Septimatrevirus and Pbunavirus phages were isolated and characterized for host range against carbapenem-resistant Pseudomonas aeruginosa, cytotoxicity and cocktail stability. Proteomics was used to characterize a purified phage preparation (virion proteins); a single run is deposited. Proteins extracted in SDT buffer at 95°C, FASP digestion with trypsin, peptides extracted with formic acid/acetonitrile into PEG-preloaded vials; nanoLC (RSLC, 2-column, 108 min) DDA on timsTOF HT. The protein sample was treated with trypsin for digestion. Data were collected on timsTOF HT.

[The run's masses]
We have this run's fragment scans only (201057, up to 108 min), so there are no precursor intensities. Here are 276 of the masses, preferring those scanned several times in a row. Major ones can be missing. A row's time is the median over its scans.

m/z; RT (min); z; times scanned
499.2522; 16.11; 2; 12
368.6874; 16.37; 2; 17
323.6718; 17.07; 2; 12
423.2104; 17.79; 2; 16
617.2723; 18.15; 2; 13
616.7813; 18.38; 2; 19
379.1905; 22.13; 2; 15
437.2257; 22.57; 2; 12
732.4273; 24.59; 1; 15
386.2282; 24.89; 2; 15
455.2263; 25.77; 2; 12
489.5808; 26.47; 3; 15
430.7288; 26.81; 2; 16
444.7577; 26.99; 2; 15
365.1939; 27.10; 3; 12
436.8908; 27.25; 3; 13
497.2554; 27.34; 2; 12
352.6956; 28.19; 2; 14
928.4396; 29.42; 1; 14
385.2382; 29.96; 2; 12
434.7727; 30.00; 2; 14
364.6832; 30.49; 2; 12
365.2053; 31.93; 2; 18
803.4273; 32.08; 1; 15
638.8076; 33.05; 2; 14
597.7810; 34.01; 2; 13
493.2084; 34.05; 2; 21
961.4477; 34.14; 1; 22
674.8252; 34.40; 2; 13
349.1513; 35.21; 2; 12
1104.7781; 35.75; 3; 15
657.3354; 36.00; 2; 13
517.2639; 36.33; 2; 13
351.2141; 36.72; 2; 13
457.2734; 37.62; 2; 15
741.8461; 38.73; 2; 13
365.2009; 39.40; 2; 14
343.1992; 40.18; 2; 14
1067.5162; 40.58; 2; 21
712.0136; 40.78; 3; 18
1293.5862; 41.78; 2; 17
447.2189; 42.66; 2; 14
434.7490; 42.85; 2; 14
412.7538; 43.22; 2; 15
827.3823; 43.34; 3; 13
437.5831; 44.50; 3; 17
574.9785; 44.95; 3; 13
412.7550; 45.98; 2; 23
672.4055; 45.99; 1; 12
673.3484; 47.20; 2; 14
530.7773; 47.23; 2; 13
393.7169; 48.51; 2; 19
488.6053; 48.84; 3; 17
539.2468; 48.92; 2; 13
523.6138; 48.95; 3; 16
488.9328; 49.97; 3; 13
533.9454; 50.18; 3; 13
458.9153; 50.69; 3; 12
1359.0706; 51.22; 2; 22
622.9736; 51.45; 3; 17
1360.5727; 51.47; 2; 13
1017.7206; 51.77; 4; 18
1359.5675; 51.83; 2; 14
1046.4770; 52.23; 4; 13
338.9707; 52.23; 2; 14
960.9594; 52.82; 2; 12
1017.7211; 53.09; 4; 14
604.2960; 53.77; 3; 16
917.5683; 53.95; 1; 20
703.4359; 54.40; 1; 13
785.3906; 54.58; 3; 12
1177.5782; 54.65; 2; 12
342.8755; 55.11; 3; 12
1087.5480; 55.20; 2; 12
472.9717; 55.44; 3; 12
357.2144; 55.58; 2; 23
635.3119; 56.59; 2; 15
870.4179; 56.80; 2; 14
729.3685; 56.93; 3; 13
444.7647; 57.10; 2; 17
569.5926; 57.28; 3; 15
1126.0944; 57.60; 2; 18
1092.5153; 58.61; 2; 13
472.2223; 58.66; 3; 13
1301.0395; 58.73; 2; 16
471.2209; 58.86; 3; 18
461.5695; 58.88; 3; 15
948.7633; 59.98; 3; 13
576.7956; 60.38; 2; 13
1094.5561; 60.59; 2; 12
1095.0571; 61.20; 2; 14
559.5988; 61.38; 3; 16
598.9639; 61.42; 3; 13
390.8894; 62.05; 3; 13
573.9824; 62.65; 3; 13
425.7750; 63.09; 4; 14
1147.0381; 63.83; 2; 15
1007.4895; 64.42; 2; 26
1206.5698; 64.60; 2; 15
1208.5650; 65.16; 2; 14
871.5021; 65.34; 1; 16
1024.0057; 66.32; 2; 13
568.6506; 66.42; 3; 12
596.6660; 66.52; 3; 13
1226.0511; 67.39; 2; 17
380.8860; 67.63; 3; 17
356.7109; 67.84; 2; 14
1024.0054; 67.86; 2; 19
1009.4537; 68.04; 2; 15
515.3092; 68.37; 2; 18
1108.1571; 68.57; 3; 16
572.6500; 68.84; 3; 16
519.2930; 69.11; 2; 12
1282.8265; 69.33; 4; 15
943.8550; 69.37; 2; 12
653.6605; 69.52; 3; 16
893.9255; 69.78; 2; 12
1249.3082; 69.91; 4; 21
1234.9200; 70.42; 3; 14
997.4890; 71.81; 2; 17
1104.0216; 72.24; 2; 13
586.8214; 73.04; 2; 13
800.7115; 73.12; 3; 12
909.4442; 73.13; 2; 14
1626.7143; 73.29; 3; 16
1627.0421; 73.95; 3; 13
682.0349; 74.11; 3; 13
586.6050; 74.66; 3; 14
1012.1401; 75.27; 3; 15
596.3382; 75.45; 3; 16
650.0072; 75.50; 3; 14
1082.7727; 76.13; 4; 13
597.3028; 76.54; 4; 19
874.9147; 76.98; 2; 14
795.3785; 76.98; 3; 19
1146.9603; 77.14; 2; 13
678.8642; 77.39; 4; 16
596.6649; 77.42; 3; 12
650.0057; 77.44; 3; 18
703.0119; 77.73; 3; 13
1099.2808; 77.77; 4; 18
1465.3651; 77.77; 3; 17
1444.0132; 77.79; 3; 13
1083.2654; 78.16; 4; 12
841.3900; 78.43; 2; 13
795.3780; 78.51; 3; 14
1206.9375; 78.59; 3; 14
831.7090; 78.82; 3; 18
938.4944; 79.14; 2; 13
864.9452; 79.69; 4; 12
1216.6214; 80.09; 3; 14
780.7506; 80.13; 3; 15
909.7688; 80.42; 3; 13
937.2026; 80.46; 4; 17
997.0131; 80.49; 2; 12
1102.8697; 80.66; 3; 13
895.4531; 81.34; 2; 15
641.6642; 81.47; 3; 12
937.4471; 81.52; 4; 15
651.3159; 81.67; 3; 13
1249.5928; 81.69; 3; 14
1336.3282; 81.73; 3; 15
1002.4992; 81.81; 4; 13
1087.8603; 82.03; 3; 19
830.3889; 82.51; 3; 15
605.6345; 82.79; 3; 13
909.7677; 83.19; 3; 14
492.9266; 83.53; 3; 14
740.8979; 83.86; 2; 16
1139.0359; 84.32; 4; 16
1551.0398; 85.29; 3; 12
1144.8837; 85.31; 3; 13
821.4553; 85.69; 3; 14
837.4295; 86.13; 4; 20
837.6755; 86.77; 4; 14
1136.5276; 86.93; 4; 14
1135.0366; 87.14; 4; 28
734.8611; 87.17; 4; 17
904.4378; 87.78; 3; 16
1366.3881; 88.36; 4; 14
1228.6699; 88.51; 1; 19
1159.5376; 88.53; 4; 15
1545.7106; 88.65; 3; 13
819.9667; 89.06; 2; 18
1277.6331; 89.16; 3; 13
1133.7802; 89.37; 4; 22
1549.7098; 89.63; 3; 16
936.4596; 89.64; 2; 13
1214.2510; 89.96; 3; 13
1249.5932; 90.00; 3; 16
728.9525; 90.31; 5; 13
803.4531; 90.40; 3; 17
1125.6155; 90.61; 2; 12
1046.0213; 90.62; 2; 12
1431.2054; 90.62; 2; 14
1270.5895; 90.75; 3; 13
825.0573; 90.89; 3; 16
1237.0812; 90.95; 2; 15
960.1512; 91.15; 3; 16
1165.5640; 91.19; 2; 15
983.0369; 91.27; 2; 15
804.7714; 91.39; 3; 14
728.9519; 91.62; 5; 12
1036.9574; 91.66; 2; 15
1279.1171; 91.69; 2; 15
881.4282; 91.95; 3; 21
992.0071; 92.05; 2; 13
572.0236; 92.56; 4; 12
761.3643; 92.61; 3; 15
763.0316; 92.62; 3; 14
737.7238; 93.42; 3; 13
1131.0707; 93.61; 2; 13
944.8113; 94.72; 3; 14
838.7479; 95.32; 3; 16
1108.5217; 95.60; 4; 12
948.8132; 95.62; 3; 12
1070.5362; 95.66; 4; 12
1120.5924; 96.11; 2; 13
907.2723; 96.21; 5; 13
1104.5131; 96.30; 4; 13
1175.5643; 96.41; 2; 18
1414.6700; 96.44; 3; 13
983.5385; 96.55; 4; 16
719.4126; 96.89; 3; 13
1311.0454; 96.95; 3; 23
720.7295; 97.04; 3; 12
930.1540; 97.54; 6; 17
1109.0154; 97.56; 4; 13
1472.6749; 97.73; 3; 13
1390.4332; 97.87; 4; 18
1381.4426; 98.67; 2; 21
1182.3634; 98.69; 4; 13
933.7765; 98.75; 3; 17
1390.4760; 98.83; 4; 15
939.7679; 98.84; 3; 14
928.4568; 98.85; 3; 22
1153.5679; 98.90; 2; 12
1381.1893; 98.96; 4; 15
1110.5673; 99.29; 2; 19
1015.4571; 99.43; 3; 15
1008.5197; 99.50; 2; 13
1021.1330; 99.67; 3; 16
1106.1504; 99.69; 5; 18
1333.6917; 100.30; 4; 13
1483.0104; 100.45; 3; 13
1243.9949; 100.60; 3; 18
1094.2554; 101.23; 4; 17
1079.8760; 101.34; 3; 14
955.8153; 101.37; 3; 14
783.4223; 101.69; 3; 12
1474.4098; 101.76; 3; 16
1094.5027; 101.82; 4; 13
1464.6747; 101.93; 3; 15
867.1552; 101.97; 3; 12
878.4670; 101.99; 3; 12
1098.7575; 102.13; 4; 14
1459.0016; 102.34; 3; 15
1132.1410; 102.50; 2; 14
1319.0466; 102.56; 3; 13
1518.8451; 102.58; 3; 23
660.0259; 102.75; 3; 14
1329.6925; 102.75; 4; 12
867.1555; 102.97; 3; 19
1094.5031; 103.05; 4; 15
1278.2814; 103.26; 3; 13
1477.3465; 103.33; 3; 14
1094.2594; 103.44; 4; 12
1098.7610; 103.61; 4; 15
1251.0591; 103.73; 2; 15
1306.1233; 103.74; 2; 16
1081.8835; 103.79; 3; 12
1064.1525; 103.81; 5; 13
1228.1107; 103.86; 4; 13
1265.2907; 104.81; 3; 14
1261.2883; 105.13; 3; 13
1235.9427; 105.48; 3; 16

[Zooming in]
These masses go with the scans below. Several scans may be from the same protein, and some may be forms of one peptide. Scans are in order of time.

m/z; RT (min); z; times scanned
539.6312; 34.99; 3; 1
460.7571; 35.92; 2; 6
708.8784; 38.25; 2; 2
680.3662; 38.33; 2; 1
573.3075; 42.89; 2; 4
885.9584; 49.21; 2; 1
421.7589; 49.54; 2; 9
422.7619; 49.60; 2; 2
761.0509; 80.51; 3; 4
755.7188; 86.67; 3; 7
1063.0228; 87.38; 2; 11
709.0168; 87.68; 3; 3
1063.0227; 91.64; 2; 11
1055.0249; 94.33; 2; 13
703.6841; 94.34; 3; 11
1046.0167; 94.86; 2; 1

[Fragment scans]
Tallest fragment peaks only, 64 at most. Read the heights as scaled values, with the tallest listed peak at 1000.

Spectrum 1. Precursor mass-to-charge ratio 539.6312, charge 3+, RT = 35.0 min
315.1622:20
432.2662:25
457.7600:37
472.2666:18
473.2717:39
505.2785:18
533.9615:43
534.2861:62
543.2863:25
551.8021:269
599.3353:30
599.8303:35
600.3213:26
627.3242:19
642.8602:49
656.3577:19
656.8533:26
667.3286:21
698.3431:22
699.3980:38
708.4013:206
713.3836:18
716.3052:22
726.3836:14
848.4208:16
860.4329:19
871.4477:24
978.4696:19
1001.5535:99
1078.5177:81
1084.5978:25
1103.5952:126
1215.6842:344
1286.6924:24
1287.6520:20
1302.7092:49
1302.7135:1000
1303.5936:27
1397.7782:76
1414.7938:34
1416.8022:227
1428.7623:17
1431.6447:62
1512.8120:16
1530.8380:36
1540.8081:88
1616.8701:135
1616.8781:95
Peak identities: 432.2662 is y3; 457.7600 is y8²⁺; 1001.5535 is y9; 551.8021 is y10²⁺; 1215.6842 is y11; 1302.7135 is y12; 708.4013 is y13²⁺; 315.1622 is b3; 627.3242 is y5-NH3; 1084.5978 is y10-H2O; 543.2863 is y10-NH3²⁺; 599.3353 is y11-H2O²⁺; 599.8303 is y11-NH3²⁺; 642.8602 is y12-H2O²⁺; 1397.7782 is y13-H2O; 699.3980 is y13-H2O²⁺; 1512.8120 is y14-NH3; 713.3836 is b14-NH3²⁺; 533.9615 is p-NH3³⁺; 1616.8701 is p
Assignment: SNISLTSAKAPDRTR (0.99)

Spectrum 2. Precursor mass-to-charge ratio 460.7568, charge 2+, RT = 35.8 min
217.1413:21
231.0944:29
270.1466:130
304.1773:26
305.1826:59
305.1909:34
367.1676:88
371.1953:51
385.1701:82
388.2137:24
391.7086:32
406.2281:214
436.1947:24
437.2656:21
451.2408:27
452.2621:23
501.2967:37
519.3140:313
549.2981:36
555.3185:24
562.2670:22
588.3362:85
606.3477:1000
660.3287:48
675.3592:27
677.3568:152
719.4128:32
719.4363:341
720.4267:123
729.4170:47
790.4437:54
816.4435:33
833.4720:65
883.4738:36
Relative to scan 1, the neutral mass is about 696.37 Da lighter. Shifted by that mass: that scan's y9 to 305.1826 (y3 here), y11 to 519.3140 (y5 here), y12 to 606.3477 (y6 here).
Peak identities: 305.1826 is y3; 406.2281 is y4; 519.3140 is y5; 606.3477 is y6; 719.4363 is y7; 833.4720 is y8; 388.2137 is y4-H2O; 501.2967 is y5-H2O; 588.3362 is y6-H2O; 816.4435 is y8-NH3; 385.1701 is b4-NH3
Assignment: SNISLTSAK (0.99)

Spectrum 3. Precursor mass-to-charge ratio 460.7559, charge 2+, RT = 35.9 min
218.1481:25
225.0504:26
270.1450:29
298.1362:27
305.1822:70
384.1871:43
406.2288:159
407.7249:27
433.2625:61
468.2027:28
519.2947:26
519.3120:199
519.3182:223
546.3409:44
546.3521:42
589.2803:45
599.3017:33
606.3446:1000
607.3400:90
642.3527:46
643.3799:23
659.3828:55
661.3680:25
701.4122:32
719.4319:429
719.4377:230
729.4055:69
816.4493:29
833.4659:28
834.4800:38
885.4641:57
The same precursor as scan 2 and at about the same time. The peaks in common include scan 2's y3, y4, y5, y6, y7 and y8.
Peak identities: 218.1481 is y2; 305.1822 is y3; 406.2288 is y4; 519.3120 is y5; 606.3446 is y6; 719.4319 is y7; 833.4659 is y8; 701.4122 is y7-H2O; 816.4493 is y8-NH3; 298.1362 is b3-NH3; 384.1871 is b4-H2O; 599.3017 is b6-NH3
Assignment: SNISLTSAK (0.99)

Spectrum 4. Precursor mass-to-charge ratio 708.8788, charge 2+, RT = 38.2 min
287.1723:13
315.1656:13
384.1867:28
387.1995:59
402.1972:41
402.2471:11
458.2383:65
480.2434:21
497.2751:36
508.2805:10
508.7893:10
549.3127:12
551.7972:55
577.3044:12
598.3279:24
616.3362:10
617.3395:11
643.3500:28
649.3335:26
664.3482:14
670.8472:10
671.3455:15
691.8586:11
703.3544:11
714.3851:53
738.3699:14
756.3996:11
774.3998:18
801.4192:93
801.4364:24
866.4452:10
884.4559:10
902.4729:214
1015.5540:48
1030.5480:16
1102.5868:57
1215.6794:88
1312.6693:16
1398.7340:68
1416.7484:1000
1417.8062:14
Compared with scan 1, the neutral mass is about 200.13 Da lighter. Shared peaks include scan 1's b3. Moved by the same mass: that scan's y9 to 801.4192 (y7 here), y11 to 1015.5540 (y9 here), y12 to 1102.5868 (y10 here).
Peak identities: 387.1995 is y3; 458.2383 is y4; 643.3500 is y5; 714.3851 is y6; 801.4192 is y7; 902.4729 is y8; 1015.5540 is y9; 508.2805 is y9²⁺; 1102.5868 is y10; 551.7972 is y10²⁺; 1215.6794 is y11; 315.1656 is b3; 402.1972 is b4; 616.3362 is b6; 703.3544 is b7; 774.3998 is b8; 1030.5480 is b10; 884.4559 is y8-H2O; 1312.6693 is y12-NH3; 384.1867 is b4-H2O; 497.2751 is b5-H2O; 598.3279 is b6-H2O; 756.3996 is b8-H2O; 287.1723 is a3; 1416.7484 is p
Assignment: SNISLTSAK[Carbamidomethyl]APDR (0.90)

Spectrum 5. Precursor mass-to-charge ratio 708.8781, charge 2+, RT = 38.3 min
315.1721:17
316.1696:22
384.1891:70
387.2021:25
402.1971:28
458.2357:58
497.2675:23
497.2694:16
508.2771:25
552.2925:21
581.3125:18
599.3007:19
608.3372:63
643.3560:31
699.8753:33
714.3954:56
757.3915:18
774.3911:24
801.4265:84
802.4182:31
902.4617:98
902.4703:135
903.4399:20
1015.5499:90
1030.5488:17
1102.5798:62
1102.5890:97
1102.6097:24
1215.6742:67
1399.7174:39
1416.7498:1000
The same precursor as scan 4 and at about the same time. The peaks in common include scan 4's y5, y6, y7, y8, y9, y9²⁺, y10 and y11.
Peak identities: 387.2021 is y3; 458.2357 is y4; 643.3560 is y5; 714.3954 is y6; 801.4265 is y7; 902.4703 is y8; 1015.5499 is y9; 508.2771 is y9²⁺; 1102.5890 is y10; 1215.6742 is y11; 608.3372 is y11²⁺; 315.1721 is b3; 402.1971 is b4; 774.3911 is b8; 1030.5488 is b10; 384.1891 is b4-H2O; 497.2694 is b5-H2O; 599.3007 is b6-NH3; 699.8753 is p-H2O²⁺; 1416.7498 is p
Assignment: SNISLTSAK[Carbamidomethyl]APDR (0.90)

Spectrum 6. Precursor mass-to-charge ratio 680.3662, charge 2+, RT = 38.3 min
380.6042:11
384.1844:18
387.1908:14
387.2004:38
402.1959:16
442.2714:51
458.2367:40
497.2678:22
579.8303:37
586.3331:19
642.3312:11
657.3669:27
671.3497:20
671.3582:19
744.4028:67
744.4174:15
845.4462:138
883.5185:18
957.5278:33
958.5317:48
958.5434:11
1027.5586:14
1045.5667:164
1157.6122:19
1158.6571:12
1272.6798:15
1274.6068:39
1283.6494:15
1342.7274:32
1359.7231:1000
Against scan 5, this peptide measures about 57.02 Da lighter. Recurring here: that scan's b4, y3 and y4. Moved by the same mass: scan 5's y5 to 586.3331, y6 to 657.3669, y7 to 744.4028, y8 to 845.4462, y9 to 958.5317.
Peak identities: 387.2004 is y3; 458.2367 is y4; 586.3331 is y5; 657.3669 is y6; 744.4028 is y7; 845.4462 is y8; 958.5317 is y9; 1045.5667 is y10; 1158.6571 is y11; 579.8303 is y11²⁺; 1272.6798 is y12; 402.1959 is b4; 1027.5586 is y10-H2O; 384.1844 is b4-H2O; 497.2678 is b5-H2O; 671.3582 is p-H2O²⁺; 1359.7231 is p
Assignment: SNISLTSAKAPDR (0.99)

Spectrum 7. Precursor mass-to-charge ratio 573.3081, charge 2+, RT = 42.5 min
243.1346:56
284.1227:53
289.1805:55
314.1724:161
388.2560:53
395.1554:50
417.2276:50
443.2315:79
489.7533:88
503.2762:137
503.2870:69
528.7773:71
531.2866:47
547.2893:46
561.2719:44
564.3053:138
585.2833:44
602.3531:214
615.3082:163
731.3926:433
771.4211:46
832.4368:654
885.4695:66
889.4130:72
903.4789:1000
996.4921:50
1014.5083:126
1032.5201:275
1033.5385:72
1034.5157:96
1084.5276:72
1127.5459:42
Peak identities: 388.2560 is y4; 503.2870 is y5; 602.3531 is y6; 731.3926 is y7; 832.4368 is y8; 903.4789 is y9; 1032.5201 is y10; 243.1346 is b2; 314.1724 is b3; 885.4695 is y9-H2O; 443.2315 is y9-H2O²⁺; 1014.5083 is y10-H2O; 564.3053 is p-H2O²⁺
Assignment: IEATEVDVAAK (0.99)

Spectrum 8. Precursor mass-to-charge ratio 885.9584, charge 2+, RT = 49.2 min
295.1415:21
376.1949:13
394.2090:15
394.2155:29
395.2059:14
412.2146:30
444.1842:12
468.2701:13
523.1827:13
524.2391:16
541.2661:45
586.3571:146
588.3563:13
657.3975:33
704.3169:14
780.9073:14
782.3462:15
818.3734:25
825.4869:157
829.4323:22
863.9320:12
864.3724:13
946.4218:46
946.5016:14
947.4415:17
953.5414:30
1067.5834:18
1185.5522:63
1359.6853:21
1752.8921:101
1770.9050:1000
Peak identities: 586.3571 is y5; 657.3975 is y6; 825.4869 is y8; 953.5414 is y9; 1067.5834 is y10; 1359.6853 is y12; 412.2146 is b4; 541.2661 is b5; 704.3169 is b6; 818.3734 is b7; 946.4218 is b8; 1185.5522 is b11; 468.2701 is y9-H2O²⁺; 295.1415 is b3-H2O; 394.2090 is b4-H2O; 524.2391 is b5-NH3; 1770.9050 is p
Assignment: NPTVEYNQPAAPLQTK (0.90)

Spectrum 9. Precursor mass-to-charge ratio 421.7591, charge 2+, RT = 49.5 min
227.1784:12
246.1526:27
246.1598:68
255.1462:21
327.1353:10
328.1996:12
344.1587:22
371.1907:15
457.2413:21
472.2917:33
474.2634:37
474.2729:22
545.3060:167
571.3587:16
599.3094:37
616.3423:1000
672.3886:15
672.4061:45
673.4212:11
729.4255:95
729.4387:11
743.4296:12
Peak identities: 246.1526 is y2; 474.2634 is y4; 545.3060 is y5; 616.3423 is y6; 729.4255 is y7; 227.1784 is b2; 344.1587 is y3-NH3; 457.2413 is y4-NH3; 599.3094 is y6-NH3; 371.1907 is int AALD
Assignment: LIAALDAR (0.95)

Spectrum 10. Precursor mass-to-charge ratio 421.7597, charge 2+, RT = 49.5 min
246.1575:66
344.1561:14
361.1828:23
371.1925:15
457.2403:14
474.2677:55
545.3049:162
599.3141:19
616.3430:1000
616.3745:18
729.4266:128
The same precursor as scan 9 and at about the same time. Shared peaks include that scan's y2, y4, y5, y6 and y7.
Peak identities: 246.1575 is y2; 361.1828 is y3; 474.2677 is y4; 545.3049 is y5; 616.3430 is y6; 729.4266 is y7; 344.1561 is y3-NH3; 457.2403 is y4-NH3; 599.3141 is y6-NH3; 371.1925 is int AALD
Assignment: LIAALDAR (0.98)

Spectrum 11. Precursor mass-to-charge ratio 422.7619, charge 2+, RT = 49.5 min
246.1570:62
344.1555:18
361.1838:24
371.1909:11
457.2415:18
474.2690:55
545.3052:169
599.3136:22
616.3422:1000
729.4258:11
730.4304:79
Peak identities: 246.1570 is y2; 361.1838 is y3; 474.2690 is y4; 545.3052 is y5; 616.3422 is y6; 729.4258 is y7; 344.1555 is y3-NH3; 457.2415 is y4-NH3; 599.3136 is y6-NH3; 371.1909 is int AALD; 730.4304 is y7 M+1
Assignment: LIAALDAR at M+2 (0.99)

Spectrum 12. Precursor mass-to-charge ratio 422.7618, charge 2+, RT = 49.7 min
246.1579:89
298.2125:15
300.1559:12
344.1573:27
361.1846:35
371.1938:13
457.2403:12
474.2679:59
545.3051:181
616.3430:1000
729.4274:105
Peak identities: 246.1579 is y2; 361.1846 is y3; 474.2679 is y4; 545.3051 is y5; 616.3430 is y6; 729.4274 is y7; 298.2125 is b3; 344.1573 is y3-NH3; 457.2403 is y4-NH3; 300.1559 is int ALD; 371.1938 is int AALD
Assignment: LIAALDAR at M+2 (0.99)

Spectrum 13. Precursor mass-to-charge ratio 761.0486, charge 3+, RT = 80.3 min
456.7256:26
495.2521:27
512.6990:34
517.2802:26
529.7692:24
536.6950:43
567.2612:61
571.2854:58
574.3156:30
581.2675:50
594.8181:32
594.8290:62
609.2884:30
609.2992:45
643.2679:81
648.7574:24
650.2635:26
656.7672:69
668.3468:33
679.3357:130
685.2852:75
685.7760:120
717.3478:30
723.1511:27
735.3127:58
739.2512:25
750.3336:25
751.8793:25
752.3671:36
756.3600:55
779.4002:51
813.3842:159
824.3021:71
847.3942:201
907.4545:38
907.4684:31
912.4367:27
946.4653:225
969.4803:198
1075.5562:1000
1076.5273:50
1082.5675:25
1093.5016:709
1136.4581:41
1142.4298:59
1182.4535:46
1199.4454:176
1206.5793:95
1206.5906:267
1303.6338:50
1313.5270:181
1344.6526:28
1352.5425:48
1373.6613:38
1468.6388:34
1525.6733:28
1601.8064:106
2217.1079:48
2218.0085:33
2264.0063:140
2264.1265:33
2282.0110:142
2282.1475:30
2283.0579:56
Peak identities: 581.2675 is y4; 779.4002 is y6; 907.4684 is y7; 1075.5562 is y9; 594.8181 is y10²⁺; 668.3468 is y11²⁺; 571.2854 is b5; 847.3942 is b7; 946.4653 is b8; 1093.5016 is b9; 1206.5793 is b10; 1303.6338 is b11; 751.8793 is b13²⁺; 1601.8064 is b14; 529.7692 is y9-NH3²⁺; 679.3357 is b12-NH3²⁺
Assignment: RDALDFEVM[Oxidation]IPAQVVQYDR (0.99)
Apparently also in the isolation window: DNGHQGEWM[Oxidation]AGLGVGFNFGGSK/3 at m/z 761.01, with 609.2992 is y6; 969.4803 is y10; 1082.5675 is y11; 1142.4298 is b10; 1468.6388 is b14

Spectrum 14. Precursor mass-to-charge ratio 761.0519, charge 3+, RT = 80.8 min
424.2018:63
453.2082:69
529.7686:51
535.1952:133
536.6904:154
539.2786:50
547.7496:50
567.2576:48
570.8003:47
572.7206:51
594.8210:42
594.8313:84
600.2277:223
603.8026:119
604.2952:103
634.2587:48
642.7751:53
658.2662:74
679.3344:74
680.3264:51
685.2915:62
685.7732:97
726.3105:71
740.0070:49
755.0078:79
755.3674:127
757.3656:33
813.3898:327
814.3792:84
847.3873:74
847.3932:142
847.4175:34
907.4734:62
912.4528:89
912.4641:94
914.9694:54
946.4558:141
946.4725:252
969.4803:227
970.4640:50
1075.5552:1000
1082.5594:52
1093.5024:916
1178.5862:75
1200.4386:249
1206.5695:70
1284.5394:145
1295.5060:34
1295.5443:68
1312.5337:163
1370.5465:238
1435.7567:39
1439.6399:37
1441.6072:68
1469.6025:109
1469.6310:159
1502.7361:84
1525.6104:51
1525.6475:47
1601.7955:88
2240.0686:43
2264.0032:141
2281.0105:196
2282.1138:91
The same precursor as scan 13 and at about the same time. The peaks in common include that scan's b7, b8, b9, b10, b14, y7, y9 and y10²⁺.
Peak identities: 453.2082 is y3; 680.3264 is y5; 907.4734 is y7; 1075.5552 is y9; 594.8210 is y10²⁺; 847.3932 is b7; 424.2018 is b7²⁺; 946.4558 is b8; 1093.5024 is b9; 1206.5695 is b10; 603.8026 is b10²⁺; 1502.7361 is b13; 1601.7955 is b14; 914.9694 is b16²⁺; 529.7686 is y9-NH3²⁺; 847.4175 is y14-NH3²⁺; 679.3344 is b12-NH3²⁺; 1178.5862 is a10; 755.3674 is p-NH3³⁺
Assignment: RDALDFEVM[Oxidation]IPAQVVQYDR (0.90)
Apparently also in the isolation window: DNGHQGEWM[Oxidation]AGLGVGFNFGGSK/3 at m/z 761.01, with 813.3898 is y8; 912.4528 is y9; 969.4803 is y10; 1082.5594 is y11; 1312.5337 is b12; 1525.6475 is b15

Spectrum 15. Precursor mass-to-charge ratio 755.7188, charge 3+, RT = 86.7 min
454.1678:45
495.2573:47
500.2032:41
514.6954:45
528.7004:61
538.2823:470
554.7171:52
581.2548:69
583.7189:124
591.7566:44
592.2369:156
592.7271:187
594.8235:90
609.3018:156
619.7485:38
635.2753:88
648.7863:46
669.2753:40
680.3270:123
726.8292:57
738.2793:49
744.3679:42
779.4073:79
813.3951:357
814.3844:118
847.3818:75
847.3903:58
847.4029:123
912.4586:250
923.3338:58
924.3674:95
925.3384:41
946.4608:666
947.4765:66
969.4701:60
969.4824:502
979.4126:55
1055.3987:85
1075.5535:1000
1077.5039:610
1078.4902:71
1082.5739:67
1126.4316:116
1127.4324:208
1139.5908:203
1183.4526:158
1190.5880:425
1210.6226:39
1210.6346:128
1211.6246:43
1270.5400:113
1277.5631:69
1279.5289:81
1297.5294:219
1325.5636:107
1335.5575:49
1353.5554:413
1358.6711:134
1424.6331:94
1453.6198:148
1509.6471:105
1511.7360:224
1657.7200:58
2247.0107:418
Relative to scan 13, this peptide measures about 15.99 Da lighter. Recurring here: that scan's b7, b8, y6, y9 and y10²⁺. Moved by the same mass: that scan's b9 to 1077.5039, b10 to 1190.5880.
Peak identities: 680.3270 is y5; 779.4073 is y6; 1075.5535 is y9; 538.2823 is y9²⁺; 594.8235 is y10²⁺; 847.3903 is b7; 946.4608 is b8; 1077.5039 is b9; 1190.5880 is b10; 1358.6711 is b12
Assignment: RDALDFEVMIPAQVVQYDR (0.90)
Apparently also in the isolation window: DNGHQGEWMAGLGVGFNFGGSK/3 at m/z 755.67, with 495.2573 is y5; 609.3018 is y6; 738.2793 is b7; 813.3951 is y8; 912.4586 is y9; 969.4824 is y10; 1055.3987 is b9; 1126.4316 is b10; 1139.5908 is y12; 1183.4526 is b11; 1210.6226 is y13; 1509.6471 is b15

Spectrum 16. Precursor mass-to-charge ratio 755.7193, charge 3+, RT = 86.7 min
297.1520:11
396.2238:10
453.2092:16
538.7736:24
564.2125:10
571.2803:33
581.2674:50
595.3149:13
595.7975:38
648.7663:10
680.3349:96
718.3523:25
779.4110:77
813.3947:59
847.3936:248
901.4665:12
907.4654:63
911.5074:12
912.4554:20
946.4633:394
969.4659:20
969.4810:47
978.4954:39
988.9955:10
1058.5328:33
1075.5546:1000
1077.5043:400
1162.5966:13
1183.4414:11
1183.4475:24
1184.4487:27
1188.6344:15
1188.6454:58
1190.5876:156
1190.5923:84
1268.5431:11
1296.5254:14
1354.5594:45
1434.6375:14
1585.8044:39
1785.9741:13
Same precursor as scan 15 and at about the same time. The peaks in common include that scan's b7, b8, b9, b10, y5, y6 and y9.
Peak identities: 453.2092 is y3; 581.2674 is y4; 680.3349 is y5; 779.4110 is y6; 907.4654 is y7; 978.4954 is y8; 1075.5546 is y9; 1188.6344 is y10; 571.2803 is b5; 718.3523 is b6; 847.3936 is b7; 946.4633 is b8; 1077.5043 is b9; 1190.5876 is b10; 595.7975 is b10²⁺; 1585.8044 is b14; 1058.5328 is y9-NH3; 988.9955 is y17-NH3²⁺; 1162.5966 is a10; 396.2238 is int PAQV
Assignment: RDALDFEVMIPAQVVQYDR (0.99)

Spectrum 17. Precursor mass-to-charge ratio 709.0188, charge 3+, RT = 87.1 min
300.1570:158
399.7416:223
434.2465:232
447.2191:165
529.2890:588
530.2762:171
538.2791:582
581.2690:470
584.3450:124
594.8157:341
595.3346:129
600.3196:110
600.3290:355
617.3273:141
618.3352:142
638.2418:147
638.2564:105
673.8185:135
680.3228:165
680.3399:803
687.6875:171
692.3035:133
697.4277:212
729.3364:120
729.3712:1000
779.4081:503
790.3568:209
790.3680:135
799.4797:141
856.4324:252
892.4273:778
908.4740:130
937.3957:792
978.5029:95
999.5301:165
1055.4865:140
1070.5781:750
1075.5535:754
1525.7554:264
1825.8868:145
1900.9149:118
Compared with scan 13, the neutral mass is about 156.09 Da lighter. The peaks in common include scan 13's y4, y6, y9 and y10²⁺. Moved by the same mass: that scan's b9 to 937.3957 (b8 here).
Peak identities: 581.2690 is y4; 680.3399 is y5; 779.4081 is y6; 978.5029 is y8; 1075.5535 is y9; 538.2791 is y9²⁺; 594.8157 is y10²⁺; 1825.8868 is y15; 300.1570 is b3; 790.3568 is b7; 937.3957 is b8; 687.6875 is p-CH4SO³⁺
Assignment: DALDFEVM[Oxidation]IPAQVVQYDR (0.90)

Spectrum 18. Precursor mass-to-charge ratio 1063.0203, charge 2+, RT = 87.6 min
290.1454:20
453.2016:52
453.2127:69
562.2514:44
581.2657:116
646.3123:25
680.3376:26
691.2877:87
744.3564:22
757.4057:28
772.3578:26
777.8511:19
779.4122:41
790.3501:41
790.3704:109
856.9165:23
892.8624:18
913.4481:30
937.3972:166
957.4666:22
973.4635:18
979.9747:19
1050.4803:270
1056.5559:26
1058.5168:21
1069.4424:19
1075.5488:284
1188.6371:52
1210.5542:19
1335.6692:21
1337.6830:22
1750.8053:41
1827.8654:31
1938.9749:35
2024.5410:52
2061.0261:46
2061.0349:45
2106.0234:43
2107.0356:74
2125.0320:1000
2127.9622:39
Same neutral mass as scan 17, at another charge. Recurring here: that scan's b7, b8, y4, y5, y6 and y9.
Peak identities: 290.1454 is y2; 453.2127 is y3; 581.2657 is y4; 680.3376 is y5; 779.4122 is y6; 1075.5488 is y9; 1188.6371 is y10; 1335.6692 is y11; 913.4481 is y15²⁺; 1938.9749 is y16; 562.2514 is b5; 691.2877 is b6; 790.3704 is b7; 937.3972 is b8; 1050.4803 is b9; 1058.5168 is y9-NH3; 772.3578 is b7-H2O; 2125.0320 is p
Assignment: DALDFEVM[Oxidation]IPAQVVQYDR (0.99)

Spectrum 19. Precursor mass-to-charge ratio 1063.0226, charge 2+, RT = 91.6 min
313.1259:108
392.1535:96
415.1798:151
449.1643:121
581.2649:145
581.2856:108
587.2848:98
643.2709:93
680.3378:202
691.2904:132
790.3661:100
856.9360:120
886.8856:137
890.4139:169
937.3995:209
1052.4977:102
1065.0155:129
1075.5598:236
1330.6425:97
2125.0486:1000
Same neutral mass as scan 17, at another charge, but 4 min later. The peaks in common include scan 17's b7, b8, y4, y5 and y9.
Peak identities: 581.2649 is y4; 680.3378 is y5; 1075.5598 is y9; 415.1798 is b4; 691.2904 is b6; 790.3661 is b7; 937.3995 is b8
Assignment: DALDFEVM[Oxidation]IPAQVVQYDR (0.90)

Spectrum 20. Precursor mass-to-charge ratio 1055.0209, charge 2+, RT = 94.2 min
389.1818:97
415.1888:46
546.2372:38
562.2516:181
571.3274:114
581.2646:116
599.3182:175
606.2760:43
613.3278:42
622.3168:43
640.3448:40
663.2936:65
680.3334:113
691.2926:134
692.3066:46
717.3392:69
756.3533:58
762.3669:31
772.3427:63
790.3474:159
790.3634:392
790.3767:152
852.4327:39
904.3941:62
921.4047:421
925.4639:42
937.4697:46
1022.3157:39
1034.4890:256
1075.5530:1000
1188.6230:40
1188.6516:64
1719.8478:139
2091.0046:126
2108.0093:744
Compared with scan 18, this peptide measures about 16.00 Da lighter. The peaks in common include that scan's b5, b6, b7, y4, y5, y9 and y10. Moved by the same mass: scan 18's b8 to 921.4047, b9 to 1034.4890.
Peak identities: 581.2646 is y4; 680.3334 is y5; 1075.5530 is y9; 1188.6230 is y10; 415.1888 is b4; 562.2516 is b5; 691.2926 is b6; 790.3634 is b7; 921.4047 is b8; 1034.4890 is b9; 772.3427 is b7-H2O; 762.3669 is a7
Assignment: DALDFEVMIPAQVVQYDR (0.90)

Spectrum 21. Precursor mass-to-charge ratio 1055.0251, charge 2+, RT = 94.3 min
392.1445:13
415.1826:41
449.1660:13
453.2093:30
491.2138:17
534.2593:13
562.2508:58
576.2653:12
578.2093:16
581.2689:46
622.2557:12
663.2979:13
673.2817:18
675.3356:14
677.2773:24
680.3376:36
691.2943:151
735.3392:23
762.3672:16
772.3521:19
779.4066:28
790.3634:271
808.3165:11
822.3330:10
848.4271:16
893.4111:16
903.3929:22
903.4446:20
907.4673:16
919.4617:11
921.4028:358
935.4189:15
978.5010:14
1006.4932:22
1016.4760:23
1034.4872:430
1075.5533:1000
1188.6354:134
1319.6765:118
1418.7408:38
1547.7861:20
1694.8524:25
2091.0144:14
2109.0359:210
The same precursor as scan 20 and at about the same time. Shared peaks include scan 20's b6, b7, b8, b9, y4, y5, y9 and y10.
Peak identities: 453.2093 is y3; 581.2689 is y4; 680.3376 is y5; 779.4066 is y6; 907.4673 is y7; 978.5010 is y8; 1075.5533 is y9; 1188.6354 is y10; 1319.6765 is y11; 1418.7408 is y12; 1547.7861 is y13; 1694.8524 is y14; 415.1826 is b4; 562.2508 is b5; 691.2943 is b6; 790.3634 is b7; 921.4028 is b8; 1034.4872 is b9; 673.2817 is b6-H2O; 772.3521 is b7-H2O; 903.3929 is b8-H2O; 1016.4760 is b9-H2O; 534.2593 is a5; 663.2979 is a6; 762.3672 is a7; 893.4111 is a8; 1006.4932 is a9; 2109.0359 is p; 392.1445 is int DFE; 491.2138 is int DFEV
Assignment: DALDFEVMIPAQVVQYDR (0.99)

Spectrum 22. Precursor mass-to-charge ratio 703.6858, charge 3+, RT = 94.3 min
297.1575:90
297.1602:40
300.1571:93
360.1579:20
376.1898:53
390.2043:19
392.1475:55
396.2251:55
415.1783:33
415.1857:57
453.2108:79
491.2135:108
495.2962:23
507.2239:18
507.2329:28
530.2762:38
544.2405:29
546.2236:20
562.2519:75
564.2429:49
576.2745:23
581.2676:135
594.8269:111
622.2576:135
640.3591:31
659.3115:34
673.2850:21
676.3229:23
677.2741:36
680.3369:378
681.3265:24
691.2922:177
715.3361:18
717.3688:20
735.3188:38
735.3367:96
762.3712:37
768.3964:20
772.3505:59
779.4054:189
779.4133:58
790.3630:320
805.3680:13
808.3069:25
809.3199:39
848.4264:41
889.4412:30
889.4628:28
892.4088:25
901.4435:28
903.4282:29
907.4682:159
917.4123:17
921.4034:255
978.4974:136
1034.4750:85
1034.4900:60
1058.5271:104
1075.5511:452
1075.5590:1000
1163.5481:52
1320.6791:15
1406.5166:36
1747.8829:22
Same neutral mass as scan 21, at another charge and at about the same time. Shared peaks include scan 21's b9, y3, y4, y5, y6, y7, y8 and y9.
Peak identities: 453.2108 is y3; 581.2676 is y4; 680.3369 is y5; 779.4054 is y6; 390.2043 is y6²⁺; 907.4682 is y7; 978.4974 is y8; 1075.5511 is y9; 594.8269 is y10²⁺; 300.1571 is b3; 415.1857 is b4; 562.2519 is b5; 691.2922 is b6; 790.3630 is b7; 921.4034 is b8; 1034.4900 is b9; 564.2429 is y4-NH3; 762.3712 is y6-NH3; 889.4628 is y7-H2O; 1058.5271 is y9-NH3; 544.2405 is b5-H2O; 673.2850 is b6-H2O; 772.3505 is b7-H2O; 297.1575 is int PAQ; 360.1579 is int EVM; 376.1898 is int LDF; 392.1475 is int DFE; 396.2251 is int PAQV; 491.2135 is int DFEV; 495.2962 is int PAQVV; 507.2239 is int FEVM
Assignment: DALDFEVMIPAQVVQYDR (0.99)

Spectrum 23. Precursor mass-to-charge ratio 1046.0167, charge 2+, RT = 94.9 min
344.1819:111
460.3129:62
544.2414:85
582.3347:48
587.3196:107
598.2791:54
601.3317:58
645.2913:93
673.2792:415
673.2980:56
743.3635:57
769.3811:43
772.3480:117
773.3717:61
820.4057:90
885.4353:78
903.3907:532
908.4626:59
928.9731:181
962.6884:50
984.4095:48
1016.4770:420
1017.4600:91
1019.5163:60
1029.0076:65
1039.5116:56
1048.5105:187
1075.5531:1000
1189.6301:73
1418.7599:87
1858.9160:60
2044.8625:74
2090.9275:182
Peak identities: 1075.5531 is y9; 1418.7599 is y12; 544.2414 is b5; 673.2792 is b6; 772.3480 is b7; 903.3907 is b8; 1016.4770 is b9; 645.2913 is a6
Assignment: D[Dehydrated]ALDFEVMIPAQVVQYDR (0.15) / DALD[Dehydrated]FEVMIPAQVVQYDR (0.15) / DALDFE[Dehydrated]VMIPAQVVQYDR (0.05) / something else (0.65)
Same sequence; the site is what is uncertain.

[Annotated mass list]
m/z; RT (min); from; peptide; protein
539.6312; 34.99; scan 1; SNISLTSAKAPDRTR; Baseplate (A0A6M4B767)
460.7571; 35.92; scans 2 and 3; SNISLTSAK; Baseplate (A0A6M4B767)
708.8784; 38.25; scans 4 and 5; SNISLTSAK[Carbamidomethyl]APDR; Baseplate (A0A6M4B767)
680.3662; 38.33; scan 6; SNISLTSAKAPDR; Baseplate (A0A6M4B767)
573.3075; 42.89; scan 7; IEATEVDVAAK; -
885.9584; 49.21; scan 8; NPTVEYNQPAAPLQTK; -
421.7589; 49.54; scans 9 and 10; LIAALDAR; Baseplate (A0A6M4B767)
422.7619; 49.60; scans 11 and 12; LIAALDAR at M+2; Baseplate (A0A6M4B767)
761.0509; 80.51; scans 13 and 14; RDALDFEVM[Oxidation]IPAQVVQYDR; Baseplate (A0A6M4B767)
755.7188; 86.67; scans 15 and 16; RDALDFEVMIPAQVVQYDR; Baseplate (A0A6M4B767)
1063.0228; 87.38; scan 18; DALDFEVM[Oxidation]IPAQVVQYDR; Baseplate (A0A6M4B767)
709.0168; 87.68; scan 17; DALDFEVM[Oxidation]IPAQVVQYDR; Baseplate (A0A6M4B767)
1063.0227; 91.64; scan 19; DALDFEVM[Oxidation]IPAQVVQYDR; Baseplate (A0A6M4B767)
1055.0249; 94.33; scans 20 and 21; DALDFEVMIPAQVVQYDR; Baseplate (A0A6M4B767)
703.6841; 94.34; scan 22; DALDFEVMIPAQVVQYDR; Baseplate (A0A6M4B767)
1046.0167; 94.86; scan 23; D[Dehydrated]ALDFEVMIPAQVVQYDR (only a guess); Baseplate (A0A6M4B767), if the peptide is right

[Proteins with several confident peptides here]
- Scans 1, 2, 3, 4, 5, 6, 9, 10, 11, 12, 13, 14, 15, 16, 17, 18, 19, 20, 21 and 22: 6 peptides of Baseplate (A0A6M4B767, Pseudomonas phage Epa15). These scans cover residues 2-24 and 27-45 of its 221 residues. Scan 23 may belong here too.